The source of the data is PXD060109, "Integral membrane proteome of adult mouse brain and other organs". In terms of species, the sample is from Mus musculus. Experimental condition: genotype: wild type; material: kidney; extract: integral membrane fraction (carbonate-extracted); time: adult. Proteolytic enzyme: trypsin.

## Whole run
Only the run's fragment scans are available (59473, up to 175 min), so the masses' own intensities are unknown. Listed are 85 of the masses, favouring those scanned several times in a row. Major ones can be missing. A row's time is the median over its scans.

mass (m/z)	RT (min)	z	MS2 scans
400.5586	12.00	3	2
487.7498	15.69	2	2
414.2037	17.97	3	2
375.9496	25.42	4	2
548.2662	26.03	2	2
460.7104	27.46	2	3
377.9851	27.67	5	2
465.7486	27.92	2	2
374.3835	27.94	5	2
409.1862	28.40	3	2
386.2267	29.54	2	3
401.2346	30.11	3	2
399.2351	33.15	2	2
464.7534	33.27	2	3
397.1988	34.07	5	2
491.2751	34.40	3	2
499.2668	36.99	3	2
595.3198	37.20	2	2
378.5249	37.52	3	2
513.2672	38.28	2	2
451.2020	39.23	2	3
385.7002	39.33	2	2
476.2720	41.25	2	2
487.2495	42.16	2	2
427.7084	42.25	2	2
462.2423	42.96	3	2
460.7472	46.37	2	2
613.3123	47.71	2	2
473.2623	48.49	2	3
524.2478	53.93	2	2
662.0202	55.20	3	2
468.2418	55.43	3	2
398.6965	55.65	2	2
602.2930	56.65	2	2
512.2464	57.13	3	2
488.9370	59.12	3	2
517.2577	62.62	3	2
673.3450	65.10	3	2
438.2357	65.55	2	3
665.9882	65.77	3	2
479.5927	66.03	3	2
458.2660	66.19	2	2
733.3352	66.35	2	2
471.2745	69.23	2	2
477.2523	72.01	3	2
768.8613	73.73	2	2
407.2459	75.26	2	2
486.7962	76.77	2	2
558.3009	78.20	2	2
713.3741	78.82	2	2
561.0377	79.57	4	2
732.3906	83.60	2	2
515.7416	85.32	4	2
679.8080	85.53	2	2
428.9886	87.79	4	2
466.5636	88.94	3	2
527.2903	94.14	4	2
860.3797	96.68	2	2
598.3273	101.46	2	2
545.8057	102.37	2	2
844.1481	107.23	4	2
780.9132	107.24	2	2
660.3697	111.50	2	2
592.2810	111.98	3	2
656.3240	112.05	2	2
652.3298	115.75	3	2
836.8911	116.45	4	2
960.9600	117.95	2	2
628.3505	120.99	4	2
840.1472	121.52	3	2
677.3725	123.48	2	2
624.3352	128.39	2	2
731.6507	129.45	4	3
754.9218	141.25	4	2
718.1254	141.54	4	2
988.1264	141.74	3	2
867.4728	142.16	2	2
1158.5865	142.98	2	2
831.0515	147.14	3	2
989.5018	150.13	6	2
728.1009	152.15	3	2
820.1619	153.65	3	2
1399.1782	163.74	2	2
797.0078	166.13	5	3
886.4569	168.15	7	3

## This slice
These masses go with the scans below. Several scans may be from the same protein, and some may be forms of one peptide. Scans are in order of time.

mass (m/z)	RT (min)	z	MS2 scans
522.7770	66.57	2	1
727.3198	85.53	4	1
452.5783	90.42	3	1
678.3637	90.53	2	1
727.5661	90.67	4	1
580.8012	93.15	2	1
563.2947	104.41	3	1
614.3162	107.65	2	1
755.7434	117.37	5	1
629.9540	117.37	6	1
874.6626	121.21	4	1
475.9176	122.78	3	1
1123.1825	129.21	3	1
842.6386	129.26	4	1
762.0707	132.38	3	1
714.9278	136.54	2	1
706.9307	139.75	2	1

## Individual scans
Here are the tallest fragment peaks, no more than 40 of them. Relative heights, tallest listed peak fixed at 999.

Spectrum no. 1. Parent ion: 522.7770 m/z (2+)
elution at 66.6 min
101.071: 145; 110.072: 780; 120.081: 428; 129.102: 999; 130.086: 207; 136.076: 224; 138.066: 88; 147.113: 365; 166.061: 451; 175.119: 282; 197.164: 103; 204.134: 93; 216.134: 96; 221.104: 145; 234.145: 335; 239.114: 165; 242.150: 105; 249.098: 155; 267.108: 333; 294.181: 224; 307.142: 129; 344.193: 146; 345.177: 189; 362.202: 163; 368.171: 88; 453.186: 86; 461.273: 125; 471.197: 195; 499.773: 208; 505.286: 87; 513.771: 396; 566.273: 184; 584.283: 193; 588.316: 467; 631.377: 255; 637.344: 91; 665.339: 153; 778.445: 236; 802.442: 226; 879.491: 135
Peak assignments:
| m/z | ion |
|---|---|
| 129.10 | y1-H2O |
| 110.07 | immonium H |
| 166.06 | b1 |
| 120.08 | immonium F |
| 513.77 | precursor-H2O^2+ |
| 147.11 | y1 |
| 234.15 | y2 |
| 267.11 | b2 |
| 631.38 | y6 |
| 778.45 | y7 |
| 130.09 | y1-NH3 |
| 471.20 | b4 |
| 584.28 | b5 |
| 345.18 | y3-NH3 |
| 566.27 | b5-H2O |
| 239.11 | a2 |
| 362.20 | y3 |
| 249.10 | b2-H2O |
| 665.34 | b6-H2O |
| 344.19 | y3-H2O |
| 101.07 | immonium Q |
| 879.49 | y8 |
| 461.27 | y4 |
| 216.13 | y2-H2O |
| 138.07 | a1 |
| 453.19 | b4-H2O |
Match: (fo)-HTFGLVQSK (90%)
Protein: Transmembrane protein 205 (Tmem205, Q91XE8)

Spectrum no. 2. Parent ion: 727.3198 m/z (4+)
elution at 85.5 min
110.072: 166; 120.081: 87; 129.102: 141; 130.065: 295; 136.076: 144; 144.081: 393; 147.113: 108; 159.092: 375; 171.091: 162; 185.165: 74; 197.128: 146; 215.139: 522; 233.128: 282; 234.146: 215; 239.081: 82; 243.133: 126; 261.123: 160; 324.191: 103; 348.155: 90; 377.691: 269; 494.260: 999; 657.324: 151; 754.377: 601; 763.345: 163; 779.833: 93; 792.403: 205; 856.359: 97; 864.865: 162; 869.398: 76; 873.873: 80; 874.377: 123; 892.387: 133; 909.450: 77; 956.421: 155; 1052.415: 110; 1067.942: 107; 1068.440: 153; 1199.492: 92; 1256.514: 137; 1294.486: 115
Peak assignments:
| m/z | ion |
|---|---|
| 494.26 | y4 |
| 754.38 | y6 |
| 215.14 | a2 |
| 159.09 | immonium W |
| 233.13 | internal PY-CO |
| 377.69 | y6^2+ |
| 234.15 | y2 |
| 110.07 | immonium H |
| 261.12 | internal PY |
| 1068.44 | b18-NH3^2+ |
| 657.32 | y5 |
| 136.08 | immonium Y |
| 129.10 | y1-H2O |
| 243.13 | b2 |
| 874.38 | b15-H2O^2+ isotope |
| 147.11 | y1 |
| 1067.94 | b18-H2O^2+ |
| 324.19 | b3-H2O |
| 779.83 | b13-H2O^2+ |
| 348.16 | internal PYS |
| 873.87 | b15-H2O^2+ |
| 869.40 | y7 |
Match: EIVLNGHEEEC(cam)HESTWSDPYPYSK (90%)
Protein: 3 beta-hydroxysteroid dehydrogenase/Delta 5-->4-isomerase type 2 (Hsd3b2, P26149)

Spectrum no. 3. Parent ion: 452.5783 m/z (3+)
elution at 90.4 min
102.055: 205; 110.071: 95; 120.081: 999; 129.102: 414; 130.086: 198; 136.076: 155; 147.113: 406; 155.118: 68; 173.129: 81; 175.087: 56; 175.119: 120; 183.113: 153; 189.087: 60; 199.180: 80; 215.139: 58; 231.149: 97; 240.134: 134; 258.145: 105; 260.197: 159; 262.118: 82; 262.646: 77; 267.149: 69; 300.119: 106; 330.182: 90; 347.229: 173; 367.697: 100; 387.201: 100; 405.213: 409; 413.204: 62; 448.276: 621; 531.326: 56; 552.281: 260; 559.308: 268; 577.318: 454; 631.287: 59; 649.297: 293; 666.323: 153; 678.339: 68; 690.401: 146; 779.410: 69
Peak assignments:
| m/z | ion |
|---|---|
| 120.08 | immonium F |
| 448.28 | y4 |
| 577.32 | y5 |
| 129.10 | y1-H2O |
| 405.21 | b3 |
| 147.11 | y1 |
| 649.30 | b5-NH3 |
| 559.31 | y5-H2O |
| 552.28 | b4 |
| 102.06 | immonium E |
| 130.09 | y1-NH3 |
| 347.23 | y3 |
| 260.20 | y2 |
| 666.32 | b5 |
| 690.40 | y6 |
| 240.13 | b2-H2O |
| 258.15 | b2 |
| 387.20 | b3-H2O |
| 262.12 | internal FN |
| 779.41 | b6 |
| 189.09 | internal TS |
Match: KEFFNLETSIK (99%)
Protein: 3 beta-hydroxysteroid dehydrogenase/Delta 5-->4-isomerase type 2 (Hsd3b2, P26149)

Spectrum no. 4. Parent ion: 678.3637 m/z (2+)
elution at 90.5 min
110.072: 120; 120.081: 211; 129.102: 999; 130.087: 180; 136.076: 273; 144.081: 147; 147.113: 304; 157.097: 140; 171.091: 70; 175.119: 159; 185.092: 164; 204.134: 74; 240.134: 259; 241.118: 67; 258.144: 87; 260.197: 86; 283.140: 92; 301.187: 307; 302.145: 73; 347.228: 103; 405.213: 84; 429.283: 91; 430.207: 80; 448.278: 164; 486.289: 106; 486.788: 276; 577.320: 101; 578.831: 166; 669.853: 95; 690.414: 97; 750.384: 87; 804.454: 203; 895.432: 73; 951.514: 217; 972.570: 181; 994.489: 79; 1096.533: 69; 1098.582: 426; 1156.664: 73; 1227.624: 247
Same neutral mass as scan 3, in a different charge state and at about the same time. Shared peaks include scan 3's b2, b3, y1, y2, y3, y4 and y5.
Peak assignments:
| m/z | ion |
|---|---|
| 129.10 | y1-H2O |
| 1098.58 | y9 |
| 147.11 | y1 |
| 240.13 | b2-H2O |
| 1227.62 | y10 |
| 951.51 | y8 |
| 120.08 | immonium F |
| 804.45 | y7 |
| 130.09 | y1-NH3 |
| 448.28 | y4 |
| 347.23 | y3 |
| 577.32 | y5 |
| 669.85 | precursor-NH3^2+ |
| 258.14 | b2 |
| 260.20 | y2 |
| 405.21 | b3 |
| 1096.53 | b9 |
| 241.12 | b2-NH3 |
Match: KEFFNLETSIK (99%)
Protein: 3 beta-hydroxysteroid dehydrogenase/Delta 5-->4-isomerase type 2 (Hsd3b2, P26149)

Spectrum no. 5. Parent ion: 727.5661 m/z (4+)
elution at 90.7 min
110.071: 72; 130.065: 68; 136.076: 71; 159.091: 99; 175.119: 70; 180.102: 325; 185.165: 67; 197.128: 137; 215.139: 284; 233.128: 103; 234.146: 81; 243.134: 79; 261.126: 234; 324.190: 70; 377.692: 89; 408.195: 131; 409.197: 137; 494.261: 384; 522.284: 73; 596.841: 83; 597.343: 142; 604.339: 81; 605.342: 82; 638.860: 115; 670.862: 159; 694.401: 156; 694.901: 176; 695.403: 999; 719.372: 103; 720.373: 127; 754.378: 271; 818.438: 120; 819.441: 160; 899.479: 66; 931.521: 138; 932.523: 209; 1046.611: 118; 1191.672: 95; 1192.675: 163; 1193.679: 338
Against scan 2, the neutral mass is about 0.99 Da heavier. The peaks in common include that scan's b2, y2, y4, y6 and y6^2+.
Peak assignments:
| m/z | ion |
|---|---|
| 494.26 | y4 |
| 215.14 | a2 |
| 754.38 | y6 |
| 159.09 | immonium W |
| 377.69 | y6^2+ |
| 234.15 | y2 |
| 243.13 | b2 |
| 110.07 | immonium H |
| 136.08 | immonium Y |
| 324.19 | b3-H2O |
Match: EIVLN(deam)GHEEEC(cam)HESTWSDPYPYSK (60%)
Protein: 3 beta-hydroxysteroid dehydrogenase/Delta 5-->4-isomerase type 2 (Hsd3b2, P26149), if the peptide is right

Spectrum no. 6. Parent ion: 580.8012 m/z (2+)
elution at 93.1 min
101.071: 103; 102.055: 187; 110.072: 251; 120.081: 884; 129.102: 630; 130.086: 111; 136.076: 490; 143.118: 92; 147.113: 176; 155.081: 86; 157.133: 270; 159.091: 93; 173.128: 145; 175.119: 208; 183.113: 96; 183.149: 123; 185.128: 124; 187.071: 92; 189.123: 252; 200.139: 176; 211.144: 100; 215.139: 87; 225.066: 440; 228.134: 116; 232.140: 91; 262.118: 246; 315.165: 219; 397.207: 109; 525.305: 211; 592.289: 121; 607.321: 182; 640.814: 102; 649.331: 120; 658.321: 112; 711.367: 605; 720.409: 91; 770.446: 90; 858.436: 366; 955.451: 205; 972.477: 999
Peak assignments:
| m/z | ion |
|---|---|
| 972.48 | b9 |
| 120.08 | immonium F |
| 711.37 | b7 |
| 858.44 | b8 |
| 189.12 | y2 |
| 262.12 | internal FN |
| 315.17 | b3 |
| 525.31 | b5 |
| 955.45 | b9-NH3 |
| 102.06 | immonium E |
| 200.14 | internal NL-CO |
| 183.15 | internal PL-CO |
| 228.13 | internal NL |
| 658.32 | internal PLGEFN |
| 397.21 | internal GEPL |
| 211.14 | internal PL |
| 187.07 | internal GE |
Match: KGEPLGEFNLG (99%)
Protein: Phosphatidylserine decarboxylase proenzyme, mitochondrial (Pisd, Q8BSF4)

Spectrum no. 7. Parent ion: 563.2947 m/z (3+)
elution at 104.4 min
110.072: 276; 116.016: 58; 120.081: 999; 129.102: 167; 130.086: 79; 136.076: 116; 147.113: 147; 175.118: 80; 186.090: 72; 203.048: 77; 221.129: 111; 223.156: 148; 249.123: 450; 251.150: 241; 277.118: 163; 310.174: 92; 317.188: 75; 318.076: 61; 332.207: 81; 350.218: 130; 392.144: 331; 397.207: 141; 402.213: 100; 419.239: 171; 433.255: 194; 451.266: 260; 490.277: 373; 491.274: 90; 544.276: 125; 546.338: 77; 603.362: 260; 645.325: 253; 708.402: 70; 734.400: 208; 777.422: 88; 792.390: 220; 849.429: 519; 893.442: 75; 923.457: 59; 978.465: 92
Peak assignments:
| m/z | ion |
|---|---|
| 120.08 | immonium F |
| 249.12 | internal TF |
| 110.07 | immonium H |
| 451.27 | b4 |
| 645.33 | y5 |
| 251.15 | b2 |
| 792.39 | y6 |
| 433.26 | b4-H2O |
| 129.10 | y1-H2O |
| 223.16 | a2 |
| 147.11 | y1 |
| 397.21 | y3 |
| 350.22 | b3 |
| 544.28 | y4 |
| 136.08 | immonium Y |
| 221.13 | internal TF-CO |
| 310.17 | y2 |
| 777.42 | b8-H2O |
| 332.21 | b3-H2O |
| 130.09 | y1-NH3 |
| 546.34 | b5-H2O |
| 893.44 | y7 |
| 317.19 | b6-H2O^2+ |
| 708.40 | b7 |
Match: HLVTLSGSTFTFSYK (99%)
Protein: 3 beta-hydroxysteroid dehydrogenase/Delta 5-->4-isomerase type 2 (Hsd3b2, P26149)
Looks chimeric with: FEDMIAPFR [z=2] - y1 175.12, b2 277.12, b3 392.14, y3 419.24, y4 490.28, y5 603.36, y6 734.40, y7 849.43, y8 978.47

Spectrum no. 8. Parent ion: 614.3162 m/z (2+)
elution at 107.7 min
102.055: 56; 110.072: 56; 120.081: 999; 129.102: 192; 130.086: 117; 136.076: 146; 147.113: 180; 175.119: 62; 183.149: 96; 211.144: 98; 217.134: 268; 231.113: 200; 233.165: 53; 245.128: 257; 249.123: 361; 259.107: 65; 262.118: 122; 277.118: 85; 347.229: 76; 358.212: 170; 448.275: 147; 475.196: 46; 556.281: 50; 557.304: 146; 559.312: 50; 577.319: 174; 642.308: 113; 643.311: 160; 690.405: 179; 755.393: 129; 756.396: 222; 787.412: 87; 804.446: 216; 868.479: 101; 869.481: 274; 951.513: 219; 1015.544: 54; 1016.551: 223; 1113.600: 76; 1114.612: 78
Relative to scan 4, this peptide measures about 128.10 Da lighter. Shared peaks include scan 4's y1, y3, y4, y5, y7 and y8. Moved by the same mass: that scan's b3 to 277.12 (b2 here).
Peak assignments:
| m/z | ion |
|---|---|
| 120.08 | immonium F |
| 249.12 | a2 |
| 951.51 | y8 |
| 804.45 | y7 |
| 129.10 | y1-H2O |
| 147.11 | y1 |
| 690.41 | y6 |
| 577.32 | y5 |
| 448.28 | y4 |
| 262.12 | internal FN |
| 130.09 | y1-NH3 |
| 787.41 | y7-NH3 |
| 277.12 | b2 |
| 347.23 | y3 |
| 259.11 | b2-H2O |
| 102.06 | a1 |
| 559.31 | y5-H2O |
Match: EFFNLETSIK (99%)
Protein: 3 beta-hydroxysteroid dehydrogenase/Delta 5-->4-isomerase type 2 (Hsd3b2, P26149)

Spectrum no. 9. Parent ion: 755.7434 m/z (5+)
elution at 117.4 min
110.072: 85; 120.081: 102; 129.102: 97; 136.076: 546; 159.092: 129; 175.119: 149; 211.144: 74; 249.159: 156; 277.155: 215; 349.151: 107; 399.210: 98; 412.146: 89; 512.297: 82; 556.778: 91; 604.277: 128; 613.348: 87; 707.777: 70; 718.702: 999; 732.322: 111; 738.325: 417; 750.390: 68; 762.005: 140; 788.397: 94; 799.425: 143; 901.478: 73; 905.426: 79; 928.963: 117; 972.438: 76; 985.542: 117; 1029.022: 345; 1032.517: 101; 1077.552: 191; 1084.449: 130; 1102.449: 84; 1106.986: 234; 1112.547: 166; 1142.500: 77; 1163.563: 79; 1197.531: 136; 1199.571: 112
Peak assignments:
| m/z | ion |
|---|---|
| 136.08 | immonium Y |
| 738.33 | y18^3+ |
| 1106.99 | y18^2+ |
| 277.16 | internal LY |
| 1112.55 | y9 |
| 249.16 | internal LY-CO |
| 175.12 | y1 |
| 799.43 | y6 |
| 762.01 | y19^3+ |
| 1197.53 | b10-H2O |
| 1084.45 | b9-H2O |
| 159.09 | immonium W |
| 1199.57 | y10 |
| 120.08 | immonium F |
| 399.21 | y3 |
| 556.78 | y9^2+ |
| 412.15 | b4-H2O |
| 613.35 | y5 |
| 110.07 | immonium H |
| 1102.45 | b9 |
| 512.30 | y4 |
| 1142.50 | y19^2+ |
| 972.44 | y15^2+ |
Match: EGNELYHC(cam)VIYLAPGDYHC(cam)FHSPTDWTISHR (90%)
Protein: Phosphatidylserine decarboxylase proenzyme, mitochondrial (Pisd, Q8BSF4)
Looks chimeric with: NAYMMIALPNMDK [z=2] - b3 349.15, y5 604.28, y7 788.40, y8 901.48, y9 1032.52, y10 1163.56

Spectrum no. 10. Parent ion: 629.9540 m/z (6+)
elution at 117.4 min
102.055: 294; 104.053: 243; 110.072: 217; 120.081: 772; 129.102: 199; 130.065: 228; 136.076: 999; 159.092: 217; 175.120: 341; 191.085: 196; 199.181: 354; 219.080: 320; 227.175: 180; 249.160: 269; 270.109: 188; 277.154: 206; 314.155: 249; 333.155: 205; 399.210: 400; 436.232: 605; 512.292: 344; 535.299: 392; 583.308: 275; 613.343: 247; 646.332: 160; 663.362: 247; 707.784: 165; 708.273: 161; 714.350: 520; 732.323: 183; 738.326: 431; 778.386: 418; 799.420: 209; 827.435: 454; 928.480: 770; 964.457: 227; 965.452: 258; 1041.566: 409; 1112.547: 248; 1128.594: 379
Same neutral mass as scan 9, in a different charge state and at about the same time. Recurring here: scan 9's y1, y3, y4, y5, y6, y9 and y18^3+.
Peak assignments:
| m/z | ion |
|---|---|
| 136.08 | immonium Y |
| 120.08 | immonium F |
| 714.35 | internal PTDWTI |
| 738.33 | y18^3+ |
| 399.21 | y3 |
| 512.29 | y4 |
| 175.12 | y1 |
| 102.06 | a1 |
| 1112.55 | y9 |
| 613.34 | y5 |
| 110.07 | immonium H |
| 159.09 | immonium W |
| 799.42 | y6 |
| 270.11 | internal PGD |
Match: EGNELYHC(cam)VIYLAPGDYHC(cam)FHSPTDWTISHR (60%)
Protein: Phosphatidylserine decarboxylase proenzyme, mitochondrial (Pisd, Q8BSF4), if the peptide is right
Looks chimeric with: IINAFFSEGEDQVNFR [z=3] - b2 227.18, y3 436.23, y4 535.30, y5 663.36, y6 778.39

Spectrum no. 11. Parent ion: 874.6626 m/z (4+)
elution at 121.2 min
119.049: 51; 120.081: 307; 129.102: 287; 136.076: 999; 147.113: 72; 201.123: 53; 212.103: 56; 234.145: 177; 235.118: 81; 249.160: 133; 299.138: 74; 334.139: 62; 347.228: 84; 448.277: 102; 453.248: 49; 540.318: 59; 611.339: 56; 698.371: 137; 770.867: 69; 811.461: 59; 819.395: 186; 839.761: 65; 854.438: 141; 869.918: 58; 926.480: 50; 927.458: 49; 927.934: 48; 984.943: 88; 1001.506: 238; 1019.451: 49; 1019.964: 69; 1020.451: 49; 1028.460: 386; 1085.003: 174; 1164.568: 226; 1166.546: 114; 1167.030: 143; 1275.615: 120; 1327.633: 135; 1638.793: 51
Peak assignments:
| m/z | ion |
|---|---|
| 136.08 | immonium Y |
| 1028.46 | y18^2+ |
| 120.08 | immonium F |
| 129.10 | y1-H2O |
| 1001.51 | b9 |
| 1164.57 | b10 |
| 819.40 | y14^2+ |
| 234.15 | y2 |
| 1085.00 | y19^2+ |
| 854.44 | b8 |
| 698.37 | y6 |
| 1327.63 | b11 |
| 1275.62 | y11 |
| 448.28 | y4 |
| 984.94 | y17^2+ |
| 347.23 | y3 |
| 235.12 | internal PH |
| 147.11 | y1 |
| 770.87 | y13^2+ |
| 334.14 | internal GEF |
| 811.46 | y7 |
| 540.32 | b5 |
| 869.92 | y15^2+ |
| 611.34 | y5 |
| 212.10 | internal PN |
| 201.12 | internal IS |
| 926.48 | y8 |
| 453.25 | internal PNIQ |
| 1019.45 | y18-H2O^2+ |
Match: KSPNIQGEFYYISDDTPHQSFDDISYTLSK (99%)
Protein: 3 beta-hydroxysteroid dehydrogenase/Delta 5-->4-isomerase type 2 (Hsd3b2, P26149)

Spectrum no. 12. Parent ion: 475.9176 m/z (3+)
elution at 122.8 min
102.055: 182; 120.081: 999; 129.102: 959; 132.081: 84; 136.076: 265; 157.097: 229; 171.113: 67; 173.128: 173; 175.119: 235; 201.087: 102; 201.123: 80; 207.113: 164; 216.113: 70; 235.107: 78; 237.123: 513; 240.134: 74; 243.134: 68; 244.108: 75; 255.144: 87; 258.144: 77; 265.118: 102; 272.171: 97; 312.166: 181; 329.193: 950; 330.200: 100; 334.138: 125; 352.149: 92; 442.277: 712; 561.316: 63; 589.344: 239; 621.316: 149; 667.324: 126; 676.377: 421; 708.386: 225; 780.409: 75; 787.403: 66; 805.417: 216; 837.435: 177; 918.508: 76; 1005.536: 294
Peak assignments:
| m/z | ion |
|---|---|
| 120.08 | immonium F |
| 129.10 | a2 |
| 329.19 | y3 |
| 442.28 | y4 |
| 237.12 | internal TY-CO |
| 676.38 | y6 |
| 1005.54 | y9 |
| 136.08 | immonium Y |
| 589.34 | y5 |
| 175.12 | y1 |
| 157.10 | b2 |
| 805.42 | y7 |
| 102.06 | immonium E |
| 312.17 | y3-NH3 |
| 173.13 | internal VT-CO |
| 207.11 | internal SF-CO |
| 334.14 | internal TYS-H2O |
| 265.12 | internal TY |
| 272.17 | y2 |
| 352.15 | internal TYS |
| 255.14 | y2-NH3 |
| 201.12 | internal VT |
| 235.11 | internal SF |
| 258.14 | b3 |
| 918.51 | y8 |
| 240.13 | b3-H2O |
| 243.13 | internal LE |
| 171.11 | internal LG |
| 787.40 | y7-H2O |
Match: GVTYSLESFLGPR (99%)
Protein: Phosphatidylserine decarboxylase proenzyme, mitochondrial (Pisd, Q8BSF4)

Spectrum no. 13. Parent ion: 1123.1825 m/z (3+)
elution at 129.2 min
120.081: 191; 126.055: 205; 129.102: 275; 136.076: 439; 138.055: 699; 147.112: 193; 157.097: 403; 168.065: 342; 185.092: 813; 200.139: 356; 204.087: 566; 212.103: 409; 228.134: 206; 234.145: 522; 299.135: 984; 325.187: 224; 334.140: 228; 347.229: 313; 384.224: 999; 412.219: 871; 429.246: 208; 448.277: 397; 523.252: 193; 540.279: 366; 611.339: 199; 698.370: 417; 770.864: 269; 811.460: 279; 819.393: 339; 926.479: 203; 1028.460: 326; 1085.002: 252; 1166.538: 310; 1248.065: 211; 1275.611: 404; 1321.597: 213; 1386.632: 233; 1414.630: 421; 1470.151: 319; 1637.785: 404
Relative to scan 11, this peptide measures about 128.10 Da lighter. Recurring here: that scan's y6, y7, y8, y11, y13^2+, y14^2+, y18^2+ and y19^2+. Shifted by that mass: scan 11's b5 to 412.22 (b4 here).
Peak assignments:
| m/z | ion |
|---|---|
| 384.22 | a4 |
| 299.14 | b3 |
| 412.22 | b4 |
| 185.09 | b2 |
| 234.15 | y2 |
| 136.08 | immonium Y |
| 1414.63 | y24^2+ |
| 698.37 | y6 |
| 212.10 | internal PN |
| 1275.61 | y11 |
| 1637.79 | y14 |
| 157.10 | a2 |
| 448.28 | y4 |
| 540.28 | b5 |
| 200.14 | internal NI-CO |
| 819.39 | y14^2+ |
| 1028.46 | y18^2+ |
| 1470.15 | y25-NH3^2+ |
| 347.23 | y3 |
| 1166.54 | y20^2+ |
| 811.46 | y7 |
| 129.10 | y1-H2O |
| 770.86 | y13^2+ |
| 1085.00 | y19^2+ |
| 1386.63 | y12-NH3 |
| 334.14 | internal GEF |
| 325.19 | internal PNI |
| 1321.60 | y22^2+ |
| 1248.07 | y21^2+ |
| 228.13 | internal NI |
| 926.48 | y8 |
| 611.34 | y5 |
| 147.11 | y1 |
| 523.25 | b5-NH3 |
| 120.08 | immonium F |
Match: SPNIQGEFYYISDDTPHQSFDDISYTLSK (99%)
Protein: 3 beta-hydroxysteroid dehydrogenase/Delta 5-->4-isomerase type 2 (Hsd3b2, P26149)

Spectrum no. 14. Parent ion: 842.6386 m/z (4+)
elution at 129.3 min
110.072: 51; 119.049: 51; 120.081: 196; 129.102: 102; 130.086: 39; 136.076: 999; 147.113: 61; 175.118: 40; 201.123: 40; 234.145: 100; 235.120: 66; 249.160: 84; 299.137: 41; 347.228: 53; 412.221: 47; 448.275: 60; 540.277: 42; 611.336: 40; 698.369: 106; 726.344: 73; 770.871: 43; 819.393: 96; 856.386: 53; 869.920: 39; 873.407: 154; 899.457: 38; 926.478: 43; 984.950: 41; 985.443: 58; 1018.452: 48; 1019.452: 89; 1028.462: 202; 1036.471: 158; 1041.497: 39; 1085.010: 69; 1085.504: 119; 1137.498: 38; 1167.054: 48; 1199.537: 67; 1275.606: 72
The same neutral mass as scan 13, in a different charge state and at about the same time. The peaks in common include scan 13's y5, y6, y8, y11, y13^2+, y14^2+, y18^2+ and y19^2+.
Peak assignments:
| m/z | ion |
|---|---|
| 136.08 | immonium Y |
| 1028.46 | y18^2+ |
| 120.08 | immonium F |
| 1036.47 | b9 |
| 873.41 | b8 |
| 1085.50 | y19^2+ isotope |
| 698.37 | y6 |
| 129.10 | y1-H2O |
| 234.15 | y2 |
| 819.39 | y14^2+ |
| 1019.45 | b9-NH3 |
| 726.34 | b7 |
| 1275.61 | y11 |
| 1085.01 | y19^2+ |
| 1199.54 | b10 |
| 235.12 | internal PH |
| 147.11 | y1 |
| 448.28 | y4 |
| 985.44 | y17^2+ isotope |
| 856.39 | b8-NH3 |
| 347.23 | y3 |
| 110.07 | immonium H |
| 1018.45 | b9-H2O |
| 412.22 | b4 |
| 770.87 | y13^2+ |
| 926.48 | y8 |
| 540.28 | b5 |
| 299.14 | b3 |
| 984.95 | y17^2+ |
| 201.12 | internal IS |
| 611.34 | y5 |
| 130.09 | y1-NH3 |
| 869.92 | y15^2+ |
| 1041.50 | y9 |
Match: SPNIQGEFYYISDDTPHQSFDDISYTLSK (99%)
Protein: 3 beta-hydroxysteroid dehydrogenase/Delta 5-->4-isomerase type 2 (Hsd3b2, P26149)

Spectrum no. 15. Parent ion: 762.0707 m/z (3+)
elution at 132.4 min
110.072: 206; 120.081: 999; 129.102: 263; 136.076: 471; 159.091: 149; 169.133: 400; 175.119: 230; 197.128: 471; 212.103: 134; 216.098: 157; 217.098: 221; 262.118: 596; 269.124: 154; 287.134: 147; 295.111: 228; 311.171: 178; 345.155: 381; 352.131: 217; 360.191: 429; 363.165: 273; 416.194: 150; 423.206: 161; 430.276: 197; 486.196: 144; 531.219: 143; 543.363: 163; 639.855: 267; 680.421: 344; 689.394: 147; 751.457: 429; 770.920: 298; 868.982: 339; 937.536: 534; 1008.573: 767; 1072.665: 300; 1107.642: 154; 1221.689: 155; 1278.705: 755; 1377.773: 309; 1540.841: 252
Peak assignments:
| m/z | ion |
|---|---|
| 120.08 | immonium F |
| 1008.57 | y9 |
| 1278.71 | y12 |
| 262.12 | b2 |
| 937.54 | y8 |
| 197.13 | internal PV |
| 136.08 | immonium Y |
| 751.46 | y7 |
| 360.19 | internal PVY |
| 169.13 | internal PV-CO |
| 345.16 | b3-H2O |
| 680.42 | y6 |
| 868.98 | y16^2+ |
| 1377.77 | y13 |
| 770.92 | y14^2+ |
| 363.17 | b3 |
| 639.86 | y12^2+ |
| 1540.84 | y14 |
| 175.12 | y1 |
| 110.07 | immonium H |
| 430.28 | y4 |
| 311.17 | internal NPV |
| 543.36 | y5 |
| 216.10 | internal NT |
| 1221.69 | y11 |
| 1107.64 | y10 |
| 269.12 | internal NTA-H2O |
| 416.19 | b4-H2O |
| 159.09 | immonium W |
| 689.39 | y13^2+ |
| 287.13 | internal NTA |
| 531.22 | b5-NH3 |
| 212.10 | internal NP |
Match: FNTANPVYVGNVAWAHILAAR (99%)
Protein: 3 beta-hydroxysteroid dehydrogenase/Delta 5-->4-isomerase type 2 (Hsd3b2, P26149)

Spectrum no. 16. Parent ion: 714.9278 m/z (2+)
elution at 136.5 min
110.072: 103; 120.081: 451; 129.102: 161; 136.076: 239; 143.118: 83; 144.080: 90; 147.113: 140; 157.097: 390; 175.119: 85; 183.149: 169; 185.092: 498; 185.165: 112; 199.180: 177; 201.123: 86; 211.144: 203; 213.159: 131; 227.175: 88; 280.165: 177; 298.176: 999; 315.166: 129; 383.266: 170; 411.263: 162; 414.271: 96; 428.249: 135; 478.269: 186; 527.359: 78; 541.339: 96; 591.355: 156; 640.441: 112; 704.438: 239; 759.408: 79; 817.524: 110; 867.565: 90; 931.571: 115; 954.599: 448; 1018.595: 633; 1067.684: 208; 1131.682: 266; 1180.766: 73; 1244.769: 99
Peak assignments:
| m/z | ion |
|---|---|
| 298.18 | b3 |
| 1018.60 | y9 |
| 185.09 | b2 |
| 954.60 | y9-CH4SO |
| 157.10 | a2 |
| 1131.68 | y10 |
| 704.44 | y6 |
| 1067.68 | y10-CH4SO |
| 211.14 | internal PL |
| 478.27 | y4 |
| 280.17 | b3-H2O |
| 199.18 | internal LI-CO |
| 383.27 | a4 |
| 183.15 | internal PL-CO |
| 411.26 | b4 |
| 129.10 | y1-H2O |
| 591.36 | y5 |
| 147.11 | y1 |
| 428.25 | internal LISN |
| 315.17 | internal ISN |
| 931.57 | y8 |
| 640.44 | y6-CH4SO |
| 817.52 | y7 |
| 1244.77 | y11 |
| 414.27 | y4-CH4SO |
| 867.57 | y8-CH4SO |
| 227.18 | internal LI |
| 201.12 | internal IS |
| 527.36 | y5-CH4SO |
| 1180.77 | y11-CH4SO |
Match: SPLISNIIIM(ox)ALK (99%)
Protein: 3 beta-hydroxysteroid dehydrogenase/Delta 5-->4-isomerase type 2 (Hsd3b2, P26149)

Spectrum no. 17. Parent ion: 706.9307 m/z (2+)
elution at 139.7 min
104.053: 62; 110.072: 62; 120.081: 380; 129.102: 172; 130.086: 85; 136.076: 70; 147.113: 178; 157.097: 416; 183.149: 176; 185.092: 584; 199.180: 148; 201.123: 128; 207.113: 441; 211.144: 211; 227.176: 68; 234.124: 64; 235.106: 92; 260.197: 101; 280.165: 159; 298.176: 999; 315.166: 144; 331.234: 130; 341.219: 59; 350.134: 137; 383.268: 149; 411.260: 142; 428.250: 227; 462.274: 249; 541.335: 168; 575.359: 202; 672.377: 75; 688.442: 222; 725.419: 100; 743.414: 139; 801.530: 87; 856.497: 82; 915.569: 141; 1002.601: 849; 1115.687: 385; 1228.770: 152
Against scan 16, this peptide measures about 15.99 Da lighter. Recurring here: that scan's b2, b3, b4 and y1. Moved by the same mass: scan 16's y4 to 462.27, y5 to 575.36, y6 to 688.44, y7 to 801.53, y8 to 915.57.
Peak assignments:
| m/z | ion |
|---|---|
| 298.18 | b3 |
| 1002.60 | y9 |
| 185.09 | b2 |
| 157.10 | a2 |
| 1115.69 | y10 |
| 462.27 | y4 |
| 428.25 | internal LISN |
| 688.44 | y6 |
| 211.14 | internal PL |
| 575.36 | y5 |
| 147.11 | y1 |
| 183.15 | internal PL-CO |
| 129.10 | y1-H2O |
| 280.17 | b3-H2O |
| 1228.77 | y11 |
| 383.27 | a4 |
| 199.18 | internal LI-CO |
| 315.17 | internal ISN |
| 411.26 | b4 |
| 915.57 | y8 |
| 331.23 | y3 |
| 201.12 | internal IS |
| 260.20 | y2 |
| 725.42 | b7 |
| 801.53 | y7 |
| 130.09 | y1-NH3 |
| 227.18 | internal LI |
| 104.05 | immonium M |
| 341.22 | internal NII |
Match: SPLISNIIIMALK (99%)
Protein: 3 beta-hydroxysteroid dehydrogenase/Delta 5-->4-isomerase type 2 (Hsd3b2, P26149)

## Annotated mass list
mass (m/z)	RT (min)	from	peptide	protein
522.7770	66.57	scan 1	(fo)-HTFGLVQSK	Tmem205
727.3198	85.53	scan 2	EIVLNGHEEEC(cam)HESTWSDPYPYSK	Hsd3b2
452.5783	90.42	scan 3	KEFFNLETSIK	Hsd3b2
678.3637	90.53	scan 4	KEFFNLETSIK	Hsd3b2
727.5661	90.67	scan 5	EIVLN(deam)GHEEEC(cam)HESTWSDPYPYSK (uncertain)	Hsd3b2, if the peptide is right
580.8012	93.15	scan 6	KGEPLGEFNLG	Pisd
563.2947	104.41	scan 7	HLVTLSGSTFTFSYK	Hsd3b2
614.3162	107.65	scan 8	EFFNLETSIK	Hsd3b2
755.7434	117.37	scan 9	EGNELYHC(cam)VIYLAPGDYHC(cam)FHSPTDWTISHR	Pisd
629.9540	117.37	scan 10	EGNELYHC(cam)VIYLAPGDYHC(cam)FHSPTDWTISHR (uncertain)	Pisd, if the peptide is right
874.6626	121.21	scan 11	KSPNIQGEFYYISDDTPHQSFDDISYTLSK	Hsd3b2
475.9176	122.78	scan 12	GVTYSLESFLGPR	Pisd
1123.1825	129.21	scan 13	SPNIQGEFYYISDDTPHQSFDDISYTLSK	Hsd3b2
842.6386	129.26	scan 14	SPNIQGEFYYISDDTPHQSFDDISYTLSK	Hsd3b2
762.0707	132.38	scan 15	FNTANPVYVGNVAWAHILAAR	Hsd3b2
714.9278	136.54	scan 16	SPLISNIIIM(ox)ALK	Hsd3b2
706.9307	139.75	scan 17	SPLISNIIIMALK	Hsd3b2

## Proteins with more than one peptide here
- Scans 2, 3, 4, 7, 8, 11, 13, 14, 15, 16 and 17: 8 peptides of 3 beta-hydroxysteroid dehydrogenase/Delta 5-->4-isomerase type 2 (Hsd3b2, P26149). These scans cover residues 45-55, 136-159, 195-207, 218-238, 245-274 and 318-332 of its 373 residues. Scan 5 may belong here too.
- Scans 6, 9 and 12: 3 peptides of Phosphatidylserine decarboxylase proenzyme, mitochondrial (Pisd, Q8BSF4). These scans cover residues 207-219, 244-274 and 364-374 of its 406 residues. Scan 10 may belong here too.